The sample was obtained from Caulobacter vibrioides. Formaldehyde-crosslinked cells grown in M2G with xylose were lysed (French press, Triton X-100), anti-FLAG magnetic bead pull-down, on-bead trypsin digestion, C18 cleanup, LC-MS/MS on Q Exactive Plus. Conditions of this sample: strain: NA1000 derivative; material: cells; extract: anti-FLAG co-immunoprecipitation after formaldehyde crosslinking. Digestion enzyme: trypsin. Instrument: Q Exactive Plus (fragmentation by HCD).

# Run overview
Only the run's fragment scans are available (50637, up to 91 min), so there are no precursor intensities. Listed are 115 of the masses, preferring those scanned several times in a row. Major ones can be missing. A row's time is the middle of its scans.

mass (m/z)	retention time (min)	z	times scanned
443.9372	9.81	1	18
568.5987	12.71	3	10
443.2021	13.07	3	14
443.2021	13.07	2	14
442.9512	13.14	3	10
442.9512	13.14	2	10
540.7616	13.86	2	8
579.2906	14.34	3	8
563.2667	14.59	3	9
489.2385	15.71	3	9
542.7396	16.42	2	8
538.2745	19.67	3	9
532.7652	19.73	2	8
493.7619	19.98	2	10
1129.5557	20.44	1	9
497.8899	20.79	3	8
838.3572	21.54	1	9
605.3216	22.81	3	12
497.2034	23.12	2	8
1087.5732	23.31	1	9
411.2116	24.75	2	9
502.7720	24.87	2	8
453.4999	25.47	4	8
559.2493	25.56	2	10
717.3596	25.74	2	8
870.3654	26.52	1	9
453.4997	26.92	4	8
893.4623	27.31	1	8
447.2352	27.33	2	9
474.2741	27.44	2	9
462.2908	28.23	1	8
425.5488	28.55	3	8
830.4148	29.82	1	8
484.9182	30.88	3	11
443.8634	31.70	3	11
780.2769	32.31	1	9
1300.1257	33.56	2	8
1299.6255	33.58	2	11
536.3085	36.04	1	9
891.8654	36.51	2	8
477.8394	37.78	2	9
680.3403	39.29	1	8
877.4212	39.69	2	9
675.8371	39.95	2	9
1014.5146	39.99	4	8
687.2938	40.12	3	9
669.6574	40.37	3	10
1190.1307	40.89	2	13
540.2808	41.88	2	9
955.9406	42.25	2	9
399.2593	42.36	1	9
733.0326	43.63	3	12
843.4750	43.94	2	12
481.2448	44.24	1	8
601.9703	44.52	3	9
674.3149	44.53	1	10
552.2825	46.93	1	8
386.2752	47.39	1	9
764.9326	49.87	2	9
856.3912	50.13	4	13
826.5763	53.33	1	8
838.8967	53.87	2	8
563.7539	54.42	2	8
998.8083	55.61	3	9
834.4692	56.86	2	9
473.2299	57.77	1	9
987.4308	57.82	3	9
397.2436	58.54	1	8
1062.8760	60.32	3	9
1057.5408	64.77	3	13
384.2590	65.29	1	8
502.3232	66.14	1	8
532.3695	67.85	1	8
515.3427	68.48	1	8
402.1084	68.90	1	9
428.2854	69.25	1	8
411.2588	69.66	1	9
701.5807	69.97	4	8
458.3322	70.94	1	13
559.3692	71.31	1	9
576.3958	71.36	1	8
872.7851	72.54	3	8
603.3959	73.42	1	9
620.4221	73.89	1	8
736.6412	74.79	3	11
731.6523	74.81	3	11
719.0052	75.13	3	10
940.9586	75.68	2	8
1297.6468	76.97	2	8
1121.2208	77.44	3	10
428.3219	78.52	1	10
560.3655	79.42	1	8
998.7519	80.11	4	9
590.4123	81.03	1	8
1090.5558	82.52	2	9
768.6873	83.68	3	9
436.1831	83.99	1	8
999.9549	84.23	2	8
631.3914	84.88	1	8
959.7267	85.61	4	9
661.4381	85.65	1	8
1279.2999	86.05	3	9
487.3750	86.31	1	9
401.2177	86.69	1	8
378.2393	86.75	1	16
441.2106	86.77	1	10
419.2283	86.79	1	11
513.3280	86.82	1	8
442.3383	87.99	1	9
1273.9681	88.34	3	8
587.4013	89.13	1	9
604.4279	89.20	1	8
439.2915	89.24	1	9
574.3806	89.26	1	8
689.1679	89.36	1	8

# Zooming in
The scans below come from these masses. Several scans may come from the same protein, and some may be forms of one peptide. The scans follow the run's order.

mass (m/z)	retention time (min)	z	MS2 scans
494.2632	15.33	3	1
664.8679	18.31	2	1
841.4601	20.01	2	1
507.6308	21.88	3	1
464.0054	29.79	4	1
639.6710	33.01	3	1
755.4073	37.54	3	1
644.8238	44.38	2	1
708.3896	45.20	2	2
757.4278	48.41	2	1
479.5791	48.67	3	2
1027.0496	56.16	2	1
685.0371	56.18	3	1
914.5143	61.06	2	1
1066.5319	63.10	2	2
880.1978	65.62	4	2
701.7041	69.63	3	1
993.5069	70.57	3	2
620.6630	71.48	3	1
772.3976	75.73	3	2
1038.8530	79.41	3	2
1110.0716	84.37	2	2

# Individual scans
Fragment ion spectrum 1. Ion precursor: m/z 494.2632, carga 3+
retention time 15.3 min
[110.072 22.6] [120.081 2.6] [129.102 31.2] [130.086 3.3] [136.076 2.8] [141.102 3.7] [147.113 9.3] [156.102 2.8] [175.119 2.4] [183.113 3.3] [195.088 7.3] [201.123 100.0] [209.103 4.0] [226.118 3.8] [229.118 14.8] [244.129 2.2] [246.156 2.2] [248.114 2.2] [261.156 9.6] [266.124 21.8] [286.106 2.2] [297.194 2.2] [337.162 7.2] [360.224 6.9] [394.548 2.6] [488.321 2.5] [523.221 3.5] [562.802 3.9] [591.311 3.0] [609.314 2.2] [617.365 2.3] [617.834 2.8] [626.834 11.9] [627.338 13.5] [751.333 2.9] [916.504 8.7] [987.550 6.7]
Peak annotations: imm H (110.07) | y1-18 (129.10) | y1-17 (130.09) | y1 (147.11) | internal GH (195.09) | a2 (201.12) | internal HA (209.10) | b2 (229.12) | y2-17 (244.13) | y2 (261.16) | internal AGH (266.12) | internal AGHA (337.16) | y3 (360.22) | y11(3+) (394.55) | y4 (488.32) | y10(2+) (562.80) | y11(2+) (591.31) | y5 (617.37) | y12-18(2+) (617.83) | y12(2+) (626.83) | y12(2+)+i (627.34) | b8 (751.33) | y8 (916.50) | y9 (987.55)
Ranked matches:
#1 DIAGHAGEIEKVNK [99%]

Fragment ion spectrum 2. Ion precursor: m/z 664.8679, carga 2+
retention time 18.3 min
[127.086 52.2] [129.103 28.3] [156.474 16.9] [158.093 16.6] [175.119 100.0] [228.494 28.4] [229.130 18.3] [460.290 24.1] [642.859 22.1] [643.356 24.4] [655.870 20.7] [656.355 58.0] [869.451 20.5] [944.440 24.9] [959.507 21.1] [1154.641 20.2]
Peak annotations: a2 (129.10) | y1-17 (158.09) | y1 (175.12) | y2-17 (229.13) | y4 (460.29) | parent-18(2+) (655.87) | parent-17(2+) (656.36) | b9 (869.45) | y9 (959.51) | y11-18 (1154.64)
Ranked matches:
#1 VGGRAEAVELTAR [90%]

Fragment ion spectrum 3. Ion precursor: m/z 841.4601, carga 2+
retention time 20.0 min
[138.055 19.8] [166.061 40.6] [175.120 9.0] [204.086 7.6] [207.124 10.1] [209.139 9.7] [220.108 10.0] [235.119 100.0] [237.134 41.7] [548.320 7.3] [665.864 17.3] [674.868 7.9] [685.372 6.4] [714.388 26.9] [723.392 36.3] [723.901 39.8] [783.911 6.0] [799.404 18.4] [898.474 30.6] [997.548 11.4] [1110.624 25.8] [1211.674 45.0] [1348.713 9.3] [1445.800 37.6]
Peak annotations: y1 (175.12) | internal HP-28 (207.12) | a2 (209.14) | internal HP (235.12) | b2 (237.13) | internal PHTLV (548.32) | y12-18(2+) (665.86) | y12(2+) (674.87) | b6 (685.37) | y13-18(2+) (714.39) | y13(2+) (723.39) | y7 (799.40) | y8 (898.47) | b9 (997.55) | y10 (1110.62) | y11 (1211.67) | y12 (1348.71) | y13 (1445.80)
Ranked matches:
#1 VHPHTLVVNNPAEVR [99%]

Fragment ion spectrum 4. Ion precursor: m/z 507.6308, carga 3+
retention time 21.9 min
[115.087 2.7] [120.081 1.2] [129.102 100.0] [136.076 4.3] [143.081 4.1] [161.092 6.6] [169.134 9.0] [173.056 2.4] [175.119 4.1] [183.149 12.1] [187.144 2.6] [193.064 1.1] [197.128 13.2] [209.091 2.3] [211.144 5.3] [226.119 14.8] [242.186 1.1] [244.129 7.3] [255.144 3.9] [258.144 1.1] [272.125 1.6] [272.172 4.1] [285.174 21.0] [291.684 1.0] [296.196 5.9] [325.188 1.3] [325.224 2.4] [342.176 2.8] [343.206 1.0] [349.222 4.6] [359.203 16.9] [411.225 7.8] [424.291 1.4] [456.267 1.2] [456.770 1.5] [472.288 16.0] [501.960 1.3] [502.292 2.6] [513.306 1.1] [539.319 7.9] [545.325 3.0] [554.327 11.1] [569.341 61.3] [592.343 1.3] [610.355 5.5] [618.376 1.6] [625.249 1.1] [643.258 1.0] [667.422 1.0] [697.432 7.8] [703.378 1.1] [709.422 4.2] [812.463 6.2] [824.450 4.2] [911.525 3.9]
Peak annotations: internal PV-28 (169.13) | b2 (173.06) | y1 (175.12) | internal PI-28 (183.15) | internal PV (197.13) | internal PI (211.14) | internal LK (242.19) | internal DK (244.13) | y2-17 (255.14) | a3 (258.14) | y2 (272.17) | y5(2+) (285.17) | internal PVV (296.20) | internal KPV (325.22) | y3-17 (342.18) | y6(2+) (349.22) | y3 (359.20) | internal PVVD (411.23) | internal KPVV (424.29) | y8(2+) (456.27) | y4 (472.29) | parent-17(3+) (501.96) | internal PVVDK (539.32) | y10-18(2+) (545.33) | y10(2+) (554.33) | y5 (569.34) | b6-18 (592.34) | b6 (610.36) | y11(2+) (618.38) | y6 (697.43) | b7 (709.42) | y7 (812.46) | b8 (824.45) | y8 (911.53)
Ranked matches:
#1 DGLKPVVDKPISPR [99%]

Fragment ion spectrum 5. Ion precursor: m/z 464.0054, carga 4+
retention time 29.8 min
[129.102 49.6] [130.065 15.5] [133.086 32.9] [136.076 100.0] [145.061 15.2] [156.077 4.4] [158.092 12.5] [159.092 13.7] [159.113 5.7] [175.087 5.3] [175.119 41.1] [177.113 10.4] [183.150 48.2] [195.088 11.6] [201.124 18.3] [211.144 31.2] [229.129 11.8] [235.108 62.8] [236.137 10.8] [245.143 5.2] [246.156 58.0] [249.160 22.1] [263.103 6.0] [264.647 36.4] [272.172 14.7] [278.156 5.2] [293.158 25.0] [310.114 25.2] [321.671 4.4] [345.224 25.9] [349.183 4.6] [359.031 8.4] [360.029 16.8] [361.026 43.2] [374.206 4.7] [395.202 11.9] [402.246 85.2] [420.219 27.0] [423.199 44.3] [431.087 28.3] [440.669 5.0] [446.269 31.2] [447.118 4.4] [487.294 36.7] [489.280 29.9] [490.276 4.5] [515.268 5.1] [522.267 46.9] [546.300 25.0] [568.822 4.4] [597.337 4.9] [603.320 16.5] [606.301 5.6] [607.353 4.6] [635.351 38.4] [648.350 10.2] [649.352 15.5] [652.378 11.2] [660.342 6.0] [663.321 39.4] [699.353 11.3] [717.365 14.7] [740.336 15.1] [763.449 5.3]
Peak annotations: imm Y (136.08) | internal GS (145.06) | y1-17 (158.09) | y1 (175.12) | internal PL-28 (183.15) | b2 (195.09) | internal PL (211.14) | y2-17 (229.13) | y5-18(2+) (236.14) | y5(2+) (245.14) | y2 (246.16) | y6-18(2+) (264.65) | y7-18(2+) (293.16) | b3 (310.11) | y8-18(2+) (321.67) | y3 (345.22) | internal PLY (374.21) | a4 (395.20) | y4 (402.25) | b4 (423.20) | b9(2+) (487.29) | y5 (489.28) | b5 (522.27) | y6 (546.30) | b10(2+) (568.82) | b11(2+) (597.34) | y7 (603.32) | a6 (607.35) | b6 (635.35) | y8 (660.34) | y9-18 (699.35) | y9 (717.37) | b7 (763.45)
Ranked matches:
#1 HGDIVLKPLYGGGGSGVAR [99%]

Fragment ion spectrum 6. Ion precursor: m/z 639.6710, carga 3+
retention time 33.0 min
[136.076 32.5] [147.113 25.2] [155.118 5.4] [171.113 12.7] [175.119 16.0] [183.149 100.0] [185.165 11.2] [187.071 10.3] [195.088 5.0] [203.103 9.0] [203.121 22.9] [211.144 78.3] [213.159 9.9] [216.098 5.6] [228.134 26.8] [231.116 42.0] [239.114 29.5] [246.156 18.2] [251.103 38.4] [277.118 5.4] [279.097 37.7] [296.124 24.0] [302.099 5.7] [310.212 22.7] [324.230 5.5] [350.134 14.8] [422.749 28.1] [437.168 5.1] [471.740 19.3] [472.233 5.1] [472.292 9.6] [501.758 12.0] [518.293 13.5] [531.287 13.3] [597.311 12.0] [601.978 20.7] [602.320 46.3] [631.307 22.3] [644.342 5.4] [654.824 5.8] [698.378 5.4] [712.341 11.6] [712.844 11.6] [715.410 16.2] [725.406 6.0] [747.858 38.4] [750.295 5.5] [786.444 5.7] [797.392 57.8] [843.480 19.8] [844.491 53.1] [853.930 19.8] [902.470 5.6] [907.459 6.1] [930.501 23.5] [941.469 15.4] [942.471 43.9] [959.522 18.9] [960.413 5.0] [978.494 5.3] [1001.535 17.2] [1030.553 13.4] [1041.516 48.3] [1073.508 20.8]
Peak annotations: imm Y (136.08) | y1 (147.11) | internal VA (171.11) | a2 (183.15) | internal IV-28 (185.17) | internal AD (187.07) | b2 (211.14) | internal IV (213.16) | internal SGA (216.10) | internal GAV (228.13) | internal DY-28 (251.10) | internal DY (279.10) | internal ADD (302.10) | internal PIV (310.21) | b3 (324.23) | internal DYA (350.13) | y9(2+) (422.75) | y10-17(2+) (471.74) | y6 (518.29) | y12(2+) (597.31) | y18(3+) (601.98) | y13(2+) (654.82) | y14(2+) (712.34) | y14(2+)+i (712.84) | y15(2+) (747.86) | y16(2+) (797.39) | y9 (844.49) | y17(2+) (853.93) | y18(2+) (902.47) | y10 (959.52) | y11 (1030.55) | b10 (1073.51)
Ranked matches:
#1 IPIVADDYADPTKGSGAVK [99%]

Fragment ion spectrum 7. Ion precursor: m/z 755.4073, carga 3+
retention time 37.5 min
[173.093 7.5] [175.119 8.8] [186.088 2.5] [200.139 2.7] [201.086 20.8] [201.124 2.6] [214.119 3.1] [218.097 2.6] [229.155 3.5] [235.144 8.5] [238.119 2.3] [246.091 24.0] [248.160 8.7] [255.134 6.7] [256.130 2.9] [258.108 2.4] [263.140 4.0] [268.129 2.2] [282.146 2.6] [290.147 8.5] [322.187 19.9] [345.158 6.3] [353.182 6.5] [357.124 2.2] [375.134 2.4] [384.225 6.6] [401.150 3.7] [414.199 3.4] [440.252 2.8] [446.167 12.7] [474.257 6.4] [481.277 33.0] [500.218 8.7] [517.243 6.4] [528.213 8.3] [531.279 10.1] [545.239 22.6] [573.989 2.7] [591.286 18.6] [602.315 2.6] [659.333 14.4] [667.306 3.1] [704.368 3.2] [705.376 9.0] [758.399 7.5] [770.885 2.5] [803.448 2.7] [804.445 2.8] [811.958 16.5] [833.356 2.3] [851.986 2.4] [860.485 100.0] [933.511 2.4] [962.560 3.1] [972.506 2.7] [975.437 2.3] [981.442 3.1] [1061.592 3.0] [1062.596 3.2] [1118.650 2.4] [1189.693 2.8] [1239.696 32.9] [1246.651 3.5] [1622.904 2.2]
Peak annotations: a2 (173.09) | internal GAG (186.09) | internal AK (200.14) | b2 (201.09) | internal NV (214.12) | internal MN-28 (218.10) | internal PSA-18 (238.12) | internal MN (246.09) | y2 (248.16) | internal PSA (256.13) | internal PPS (282.15) | internal MNV (345.16) | internal PPSA (353.18) | internal EMN-18 (357.12) | internal EMN (375.13) | internal PSAK (384.23) | b4 (446.17) | y4 (474.26) | internal PPSAK (481.28) | a5 (517.24) | b5-17 (528.21) | y5 (531.28) | b5 (545.24) | y6 (602.32) | y7 (659.33) | y8 (758.40) | b16(2+) (803.45) | y17(2+) (811.96) | y18(2+) (860.49) | y13 (1239.70) | y17 (1622.90)
Ranked matches:
#1 AEMNVPPSAKPGLTIVGAGPETK [99%]

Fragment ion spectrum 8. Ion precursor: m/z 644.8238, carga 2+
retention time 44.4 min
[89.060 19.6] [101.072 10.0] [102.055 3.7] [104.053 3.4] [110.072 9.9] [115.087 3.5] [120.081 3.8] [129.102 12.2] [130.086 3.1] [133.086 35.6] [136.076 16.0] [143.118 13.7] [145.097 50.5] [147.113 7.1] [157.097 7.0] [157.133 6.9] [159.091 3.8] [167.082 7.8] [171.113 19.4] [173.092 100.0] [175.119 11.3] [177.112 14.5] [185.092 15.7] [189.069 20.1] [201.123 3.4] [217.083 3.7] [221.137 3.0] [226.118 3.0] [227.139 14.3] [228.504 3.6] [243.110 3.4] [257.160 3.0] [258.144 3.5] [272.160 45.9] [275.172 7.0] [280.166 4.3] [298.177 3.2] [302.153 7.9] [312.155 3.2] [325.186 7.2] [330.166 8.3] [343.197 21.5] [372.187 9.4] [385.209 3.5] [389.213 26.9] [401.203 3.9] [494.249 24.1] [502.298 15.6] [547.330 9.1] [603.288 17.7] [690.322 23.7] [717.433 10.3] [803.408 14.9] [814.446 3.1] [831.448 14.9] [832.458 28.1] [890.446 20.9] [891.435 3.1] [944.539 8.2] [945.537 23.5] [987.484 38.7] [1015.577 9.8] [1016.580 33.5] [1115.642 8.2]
Peak annotations: imm E (102.06) | imm M (104.05) | y1 (175.12) | b2 (189.07) | internal LPS-18 (280.17) | internal LPS (298.18) | b3 (302.15) | internal PSIS (385.21) | y9(2+) (494.25) | y5 (603.29) | y6 (690.32) | y7 (803.41) | y8 (890.45) | y9 (987.48)
Ranked matches:
#1 MGLPSISPMAER [99%]

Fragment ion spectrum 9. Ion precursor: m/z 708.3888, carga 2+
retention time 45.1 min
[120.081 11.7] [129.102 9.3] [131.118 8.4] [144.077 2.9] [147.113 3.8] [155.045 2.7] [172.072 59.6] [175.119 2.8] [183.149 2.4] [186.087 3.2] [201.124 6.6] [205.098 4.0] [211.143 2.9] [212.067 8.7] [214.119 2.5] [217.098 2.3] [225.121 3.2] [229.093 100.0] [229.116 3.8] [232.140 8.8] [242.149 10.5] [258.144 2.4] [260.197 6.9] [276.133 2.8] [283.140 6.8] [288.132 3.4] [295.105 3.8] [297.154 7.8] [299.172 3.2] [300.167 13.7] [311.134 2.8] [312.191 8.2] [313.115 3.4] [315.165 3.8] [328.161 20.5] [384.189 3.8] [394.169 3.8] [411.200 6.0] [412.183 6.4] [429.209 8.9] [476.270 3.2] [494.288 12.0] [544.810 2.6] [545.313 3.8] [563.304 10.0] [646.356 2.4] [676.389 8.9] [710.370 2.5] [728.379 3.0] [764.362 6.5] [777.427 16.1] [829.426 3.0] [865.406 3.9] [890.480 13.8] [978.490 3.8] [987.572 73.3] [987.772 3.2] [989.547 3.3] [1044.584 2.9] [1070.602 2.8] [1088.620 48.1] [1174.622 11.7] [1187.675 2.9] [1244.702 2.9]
Peak annotations: y1 (175.12) | b2-17 (225.12) | y2 (232.14) | b2 (242.15) | b3 (299.17) | y6-17(2+) (315.17) | y4-17 (429.21) | y5 (545.31) | y6 (646.36) | y8 (890.48) | y9 (989.55) | y11 (1174.62)
Ranked matches:
#1 LQGQVLMTVVDGR [90%]

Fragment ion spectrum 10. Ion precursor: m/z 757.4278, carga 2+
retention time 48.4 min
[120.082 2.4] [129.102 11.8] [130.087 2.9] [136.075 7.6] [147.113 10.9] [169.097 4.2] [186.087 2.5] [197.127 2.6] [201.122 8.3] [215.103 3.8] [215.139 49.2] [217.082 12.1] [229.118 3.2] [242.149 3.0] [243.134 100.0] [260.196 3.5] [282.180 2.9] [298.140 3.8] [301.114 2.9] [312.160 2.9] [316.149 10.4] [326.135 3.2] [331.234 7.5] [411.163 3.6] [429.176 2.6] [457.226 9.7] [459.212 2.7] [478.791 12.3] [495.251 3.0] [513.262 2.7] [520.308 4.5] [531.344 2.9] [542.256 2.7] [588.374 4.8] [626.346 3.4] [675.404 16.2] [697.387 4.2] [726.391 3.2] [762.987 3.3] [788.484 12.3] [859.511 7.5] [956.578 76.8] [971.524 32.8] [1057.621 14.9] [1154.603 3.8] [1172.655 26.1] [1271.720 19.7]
Peak annotations: y1-18 (129.10) | y1-17 (130.09) | y1 (147.11) | internal PA (169.10) | internal LS (201.12) | internal VD (215.10) | a2 (215.14) | internal DT (217.08) | internal EV (229.12) | b2 (243.13) | y2 (260.20) | internal PAL (282.18) | internal VDT-18 (298.14) | internal VDT (316.15) | y3 (331.23) | b4 (457.23) | y10(2+) (478.79) | y11-18(2+) (520.31) | y5 (531.34) | y6 (588.37) | y7 (675.40) | y8 (788.48) | y9 (859.51) | y10 (956.58) | y11 (1057.62) | y12 (1172.66) | y13 (1271.72)
Ranked matches:
#1 IEVDTPALSGSIALK [99%]

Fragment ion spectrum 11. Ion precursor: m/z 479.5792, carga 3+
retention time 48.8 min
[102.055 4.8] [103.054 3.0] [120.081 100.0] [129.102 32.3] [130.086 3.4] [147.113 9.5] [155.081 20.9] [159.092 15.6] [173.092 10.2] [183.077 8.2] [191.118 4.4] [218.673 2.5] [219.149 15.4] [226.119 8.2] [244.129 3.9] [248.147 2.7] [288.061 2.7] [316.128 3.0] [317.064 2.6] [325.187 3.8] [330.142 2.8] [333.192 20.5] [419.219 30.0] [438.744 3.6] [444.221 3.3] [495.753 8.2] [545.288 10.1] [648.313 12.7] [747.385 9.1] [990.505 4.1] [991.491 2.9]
Peak annotations: a1 (102.06) | imm F (120.08) | y1-18 (129.10) | y1-17 (130.09) | y1 (147.11) | imm W (159.09) | a2 (173.09) | b2-18 (183.08) | internal DK (244.13) | internal WE (316.13) | b3-18 (330.14) | y2 (333.19) | y3-18 (444.22) | y7(2+) (495.75) | y8(2+) (545.29) | y4 (648.31) | y5 (747.39) | y7 (990.51)
Ranked matches:
#1 EAFVDKVWEWK [99%]

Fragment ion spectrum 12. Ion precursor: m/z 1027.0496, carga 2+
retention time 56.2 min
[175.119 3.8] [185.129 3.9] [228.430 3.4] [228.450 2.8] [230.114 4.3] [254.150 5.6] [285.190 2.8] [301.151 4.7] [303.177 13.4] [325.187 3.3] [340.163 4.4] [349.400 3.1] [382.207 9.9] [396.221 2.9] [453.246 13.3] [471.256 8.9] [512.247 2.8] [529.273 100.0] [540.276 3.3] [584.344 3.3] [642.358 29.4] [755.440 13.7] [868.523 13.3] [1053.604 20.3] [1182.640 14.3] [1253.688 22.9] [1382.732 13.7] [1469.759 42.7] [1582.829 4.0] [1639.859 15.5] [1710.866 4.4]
Peak annotations: y1 (175.12) | b2 (185.13) | internal SAA (230.11) | b3-18 (254.15) | y3 (303.18) | b4-18 (325.19) | b5-18 (396.22) | b6-18 (453.25) | b6 (471.26) | y5-17 (512.25) | y5 (529.27) | b7 (584.34) | y6 (642.36) | y7 (755.44) | y8 (868.52) | y10 (1053.60) | y11 (1182.64) | y12 (1253.69) | y13 (1382.73) | y14 (1469.76) | y15 (1582.83) | y16 (1639.86)
Ranked matches:
#1 ALSAAGLSEAEGQLLLPEGAR [99%]

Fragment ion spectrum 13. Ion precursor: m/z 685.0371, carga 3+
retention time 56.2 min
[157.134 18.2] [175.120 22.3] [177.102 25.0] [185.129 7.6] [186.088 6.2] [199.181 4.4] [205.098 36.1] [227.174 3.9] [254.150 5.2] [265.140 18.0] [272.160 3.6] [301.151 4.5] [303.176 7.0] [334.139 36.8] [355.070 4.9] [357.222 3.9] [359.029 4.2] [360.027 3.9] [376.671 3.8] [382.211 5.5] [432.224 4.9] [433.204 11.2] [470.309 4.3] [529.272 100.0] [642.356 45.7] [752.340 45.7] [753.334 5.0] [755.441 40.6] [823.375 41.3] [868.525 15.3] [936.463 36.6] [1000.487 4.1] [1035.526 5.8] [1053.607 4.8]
Same neutral mass as scan 12, at another charge and at about the same time. Shared peaks include that scan's b2, y1, y3, y5, y6, y7, y8 and y10.
Peak annotations: a2 (157.13) | y1 (175.12) | b2 (185.13) | internal GQ (186.09) | internal LL-28 (199.18) | internal LL (227.17) | b3-18 (254.15) | y5(2+) (265.14) | b3 (272.16) | y3 (303.18) | y4 (432.22) | y5 (529.27) | y6 (642.36) | y7 (755.44) | y8 (868.53) | b11 (1000.49) | y10 (1053.61)
Ranked matches:
#1 ALSAAGLSEAEGQLLLPEGAR [99%]

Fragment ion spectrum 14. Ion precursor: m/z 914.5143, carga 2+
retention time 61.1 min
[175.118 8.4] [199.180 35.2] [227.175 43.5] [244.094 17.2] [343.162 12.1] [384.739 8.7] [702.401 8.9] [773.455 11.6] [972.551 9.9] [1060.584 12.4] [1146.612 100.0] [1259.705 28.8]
Peak annotations: y1 (175.12) | a2 (199.18) | b2 (227.18) | internal DQ (244.09) | internal VDQ (343.16) | y6 (702.40) | y7 (773.46) | y9 (972.55) | y11 (1146.61) | y12 (1259.71)
Ranked matches:
#1 LLVDQISSAQALETLAR [90%]

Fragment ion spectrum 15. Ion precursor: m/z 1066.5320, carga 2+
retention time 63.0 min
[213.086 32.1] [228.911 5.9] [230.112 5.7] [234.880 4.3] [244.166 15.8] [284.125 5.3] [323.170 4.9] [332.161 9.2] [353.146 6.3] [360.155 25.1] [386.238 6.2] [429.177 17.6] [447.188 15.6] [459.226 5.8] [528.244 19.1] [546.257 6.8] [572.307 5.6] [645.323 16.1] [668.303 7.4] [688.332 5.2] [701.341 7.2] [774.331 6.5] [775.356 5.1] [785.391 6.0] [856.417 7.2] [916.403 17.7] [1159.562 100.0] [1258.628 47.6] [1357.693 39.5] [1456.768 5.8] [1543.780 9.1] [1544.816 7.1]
Peak annotations: internal PD (213.09) | b3 (230.11) | y2 (244.17) | internal APD (284.13) | internal PDF (360.16) | y4 (386.24) | internal PDFS (447.19) | internal PDFSV (546.26) | y6 (572.31) | internal PDFSVV (645.32) | y7 (701.34) | b8 (775.36) | b9-18 (856.42) | y11 (1159.56) | y12 (1258.63) | y13 (1357.69) | y14 (1456.77) | y15 (1543.78)
Ranked matches:
#1 ASAPDFSVVVPVFDEGEAAPK [99%]

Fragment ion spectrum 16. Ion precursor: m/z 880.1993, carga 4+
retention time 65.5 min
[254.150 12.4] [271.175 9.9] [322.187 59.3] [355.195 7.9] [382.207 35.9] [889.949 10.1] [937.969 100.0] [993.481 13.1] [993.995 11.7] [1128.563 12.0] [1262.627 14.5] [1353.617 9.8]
Peak annotations: internal PGV (254.15) | y2 (322.19) | internal PEK (355.20) | internal PGVQ (382.21) | y16(2+) (937.97) | y17-17(2+) (993.48) | y20(2+) (1128.56) | b11 (1262.63) | y11 (1353.62)
Ranked matches:
#1 NAPEKLFVTDFPGVQPPTLITSDHEAIYDFR [60%]

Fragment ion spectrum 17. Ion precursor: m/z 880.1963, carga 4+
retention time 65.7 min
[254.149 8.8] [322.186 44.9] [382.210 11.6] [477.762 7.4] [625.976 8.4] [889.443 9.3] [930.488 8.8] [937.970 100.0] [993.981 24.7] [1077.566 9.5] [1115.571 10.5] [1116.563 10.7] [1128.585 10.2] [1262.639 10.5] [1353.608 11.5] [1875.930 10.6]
Peak annotations: internal PGV (254.15) | y2 (322.19) | internal PGVQ (382.21) | y15(2+) (889.44) | y16(2+) (937.97) | b10 (1115.57) | y20(2+) (1128.59) | b11 (1262.64) | y11 (1353.61)
Ranked matches:
#1 NAPEKLFVTDFPGVQPPTLITSDHEAIYDFR [60%]

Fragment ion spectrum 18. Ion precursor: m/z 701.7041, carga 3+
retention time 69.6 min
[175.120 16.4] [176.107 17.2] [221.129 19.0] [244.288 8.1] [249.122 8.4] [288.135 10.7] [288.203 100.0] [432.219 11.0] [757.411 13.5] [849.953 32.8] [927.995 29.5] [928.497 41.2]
Peak annotations: y1 (175.12) | a2 (221.13) | b2 (249.12) | b3-18 (288.14) | y2 (288.20) | y12(2+) (757.41) | y14(2+) (849.95) | y16(2+) (928.00) | y16(2+)+i (928.50)
Ranked matches:
#1 FTGVNAAEVLWNRIEDIR [90%]

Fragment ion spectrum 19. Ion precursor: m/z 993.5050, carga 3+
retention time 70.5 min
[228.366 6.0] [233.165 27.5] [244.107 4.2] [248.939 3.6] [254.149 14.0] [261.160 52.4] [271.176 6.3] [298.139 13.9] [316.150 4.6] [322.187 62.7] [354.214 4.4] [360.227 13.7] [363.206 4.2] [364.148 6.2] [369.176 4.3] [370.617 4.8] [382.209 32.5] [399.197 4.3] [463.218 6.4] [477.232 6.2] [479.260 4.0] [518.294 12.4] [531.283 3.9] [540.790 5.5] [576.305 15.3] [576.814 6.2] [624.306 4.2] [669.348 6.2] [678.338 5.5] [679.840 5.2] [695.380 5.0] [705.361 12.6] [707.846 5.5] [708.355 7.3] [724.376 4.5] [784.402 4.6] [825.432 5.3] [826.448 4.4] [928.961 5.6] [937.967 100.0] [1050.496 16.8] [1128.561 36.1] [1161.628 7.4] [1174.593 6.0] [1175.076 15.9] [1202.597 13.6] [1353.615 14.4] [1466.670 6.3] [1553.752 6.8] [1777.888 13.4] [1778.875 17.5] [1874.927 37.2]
Peak annotations: a2 (233.17) | internal PGV (254.15) | b2 (261.16) | internal VTD-18 (298.14) | internal VTD (316.15) | y2 (322.19) | b3 (360.23) | internal TDF (364.15) | internal PGVQ (382.21) | internal FVTD (463.22) | internal EAIY (477.23) | internal PGVQP (479.26) | b5 (576.31) | b6-18 (705.36) | y6 (784.40) | y16-18(2+) (928.96) | y16(2+) (937.97) | y8 (1050.50) | y20(2+) (1128.56) | y11 (1353.62) | y12 (1466.67) | y15 (1777.89) | y16 (1874.93)
Ranked matches:
#1 LFVTDFPGVQPPTLITSDHEAIYDFR [90%]

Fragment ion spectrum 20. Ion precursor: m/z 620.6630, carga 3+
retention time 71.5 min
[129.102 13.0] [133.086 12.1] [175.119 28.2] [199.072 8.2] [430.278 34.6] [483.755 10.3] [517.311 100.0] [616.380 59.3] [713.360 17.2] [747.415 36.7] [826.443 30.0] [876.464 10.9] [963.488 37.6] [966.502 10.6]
Peak annotations: y1 (175.12) | y4 (430.28) | b10-18(2+) (483.76) | y5 (517.31) | y6 (616.38) | b7 (713.36) | y7 (747.42) | b8 (826.44) | y8 (876.46) | y9 (963.49) | b10-18 (966.50)
Ranked matches:
#1 AGLKPMDLASEMVSALAR [99%]

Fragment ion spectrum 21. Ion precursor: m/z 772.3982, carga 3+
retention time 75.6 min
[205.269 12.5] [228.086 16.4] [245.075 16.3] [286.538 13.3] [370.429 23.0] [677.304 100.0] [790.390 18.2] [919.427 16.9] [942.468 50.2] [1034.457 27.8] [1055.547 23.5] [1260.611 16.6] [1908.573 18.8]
Peak annotations: internal DE (245.08) | y6 (677.30) | y7 (790.39) | y8 (919.43) | b9 (942.47) | y9 (1034.46) | b10 (1055.55) | y11 (1260.61)
Ranked matches:
#1 SKGNVMDPLILIDELGC[Carbamidomethyl]DAVR [90%]

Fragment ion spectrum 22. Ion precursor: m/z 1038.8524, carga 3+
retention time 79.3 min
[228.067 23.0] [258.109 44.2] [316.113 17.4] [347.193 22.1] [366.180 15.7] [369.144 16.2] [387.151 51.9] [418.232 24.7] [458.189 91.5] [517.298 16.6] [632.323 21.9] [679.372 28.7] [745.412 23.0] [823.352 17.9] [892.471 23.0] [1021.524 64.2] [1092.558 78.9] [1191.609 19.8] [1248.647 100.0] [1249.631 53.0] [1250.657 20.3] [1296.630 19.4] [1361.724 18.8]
Peak annotations: internal ADA (258.11) | b3 (316.11) | y3 (347.19) | b4-18 (369.14) | b4 (387.15) | y4 (418.23) | b5 (458.19) | y5 (517.30) | y6 (632.32) | y7 (745.41) | b10-18 (823.35) | y8 (892.47) | y9 (1021.52) | y10 (1092.56) | y11 (1191.61) | y12 (1248.65) | y13 (1361.72)
Ranked matches:
#1 EADAAPAGSAPVVMGEATGALGVAEFIDVAAEK [90%]

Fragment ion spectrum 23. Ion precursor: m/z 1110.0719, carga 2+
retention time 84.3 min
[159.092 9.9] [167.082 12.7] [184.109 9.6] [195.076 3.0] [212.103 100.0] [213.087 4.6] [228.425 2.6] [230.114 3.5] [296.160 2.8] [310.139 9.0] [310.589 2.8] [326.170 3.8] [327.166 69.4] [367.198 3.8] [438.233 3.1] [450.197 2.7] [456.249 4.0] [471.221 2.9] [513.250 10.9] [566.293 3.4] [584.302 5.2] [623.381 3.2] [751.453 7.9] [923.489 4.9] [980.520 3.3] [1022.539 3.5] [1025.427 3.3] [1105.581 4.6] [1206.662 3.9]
Peak annotations: imm W (159.09) | y2-18 (212.10) | y2-17 (213.09) | y2 (230.11) | b3-18 (296.16) | y3-17 (310.14) | internal PLD (326.17) | y3 (327.17) | b4-18 (367.20) | b5-18 (438.23) | b5 (456.25) | y4 (513.25) | b6-18 (566.29) | b6 (584.30) | internal PLDALL (623.38) | b10 (980.52) | b12 (1206.66)
Ranked matches:
#1 EALAAQPLDALLQGDVTWPNP [90%]

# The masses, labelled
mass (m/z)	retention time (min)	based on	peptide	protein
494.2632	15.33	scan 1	DIAGHAGEIEKVNK	valS
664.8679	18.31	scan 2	VGGRAEAVELTAR	gshB
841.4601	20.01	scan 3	VHPHTLVVNNPAEVR	gshB
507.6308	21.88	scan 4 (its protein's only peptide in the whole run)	DGLKPVVDKPISPR	Two-component receiver domain protein (A0A0H3C9M1) (rests on one peptide)
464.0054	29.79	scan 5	HGDIVLKPLYGGGGSGVAR	gshB
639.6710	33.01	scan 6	IPIVADDYADPTKGSGAVK	valS
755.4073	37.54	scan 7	AEMNVPPSAKPGLTIVGAGPETK	valS
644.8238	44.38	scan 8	MGLPSISPMAER	Dihydroorotase (A0A0H3CAV9)
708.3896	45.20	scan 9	LQGQVLMTVVDGR	Dihydroorotase (A0A0H3CAV9)
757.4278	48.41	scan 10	IEVDTPALSGSIALK	yidC
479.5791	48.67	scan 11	EAFVDKVWEWK	valS
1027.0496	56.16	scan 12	ALSAAGLSEAEGQLLLPEGAR	Ubiquinone biosynthesis protein COQ9 (A0A0H3CD66)
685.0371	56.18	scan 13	ALSAAGLSEAEGQLLLPEGAR	Ubiquinone biosynthesis protein COQ9 (A0A0H3CD66)
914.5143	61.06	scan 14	LLVDQISSAQALETLAR	Dihydroorotase (A0A0H3CAV9)
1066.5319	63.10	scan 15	ASAPDFSVVVPVFDEGEAAPK	Glycosyl transferase family protein (A0A0H3C700)
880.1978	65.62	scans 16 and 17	NAPEKLFVTDFPGVQPPTLITSDHEAIYDFR (uncertain)	gshB, if the peptide is right
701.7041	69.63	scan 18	FTGVNAAEVLWNRIEDIR	gshB
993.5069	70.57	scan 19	LFVTDFPGVQPPTLITSDHEAIYDFR	gshB
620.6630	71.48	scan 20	AGLKPMDLASEMVSALAR	Ubiquinone biosynthesis protein COQ9 (A0A0H3CD66)
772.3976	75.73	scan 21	SKGNVMDPLILIDELGC[Carbamidomethyl]DAVR	valS
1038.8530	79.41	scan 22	EADAAPAGSAPVVMGEATGALGVAEFIDVAAEK	valS
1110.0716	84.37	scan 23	EALAAQPLDALLQGDVTWPNP	Ubiquinol-cytochrome C reductase chaperone (A0A0H3C9C4)

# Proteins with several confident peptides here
- Scans 1, 6, 7, 11, 21 and 22: 6 peptides of Valine--tRNA ligase (valS, Q9A8N3). These scans cover residues 109-119, 274-292, 552-572, 768-790, 811-843 and 849-862 of its 906 residues.
- Scans 2, 3, 5, 18 and 19: 5 peptides of Glutathione synthetase (gshB, Q9ABS9). These scans cover residues 107-121, 127-152, 155-173, 238-250 and 296-313 of its 317 residues. Scans 16 and 17 may belong here too.
- Scans 8, 9 and 14: 3 peptides of Dihydroorotase (CCNA_02526, A0A0H3CAV9). These scans cover residues 208-219, 236-252 and 414-426 of its 433 residues.
- Scans 12, 13 and 20: 2 peptides of Ubiquinone biosynthesis protein COQ9 (CCNA_03405, A0A0H3CD66). These scans cover residues 48-68 and 203-220 of its 225 residues.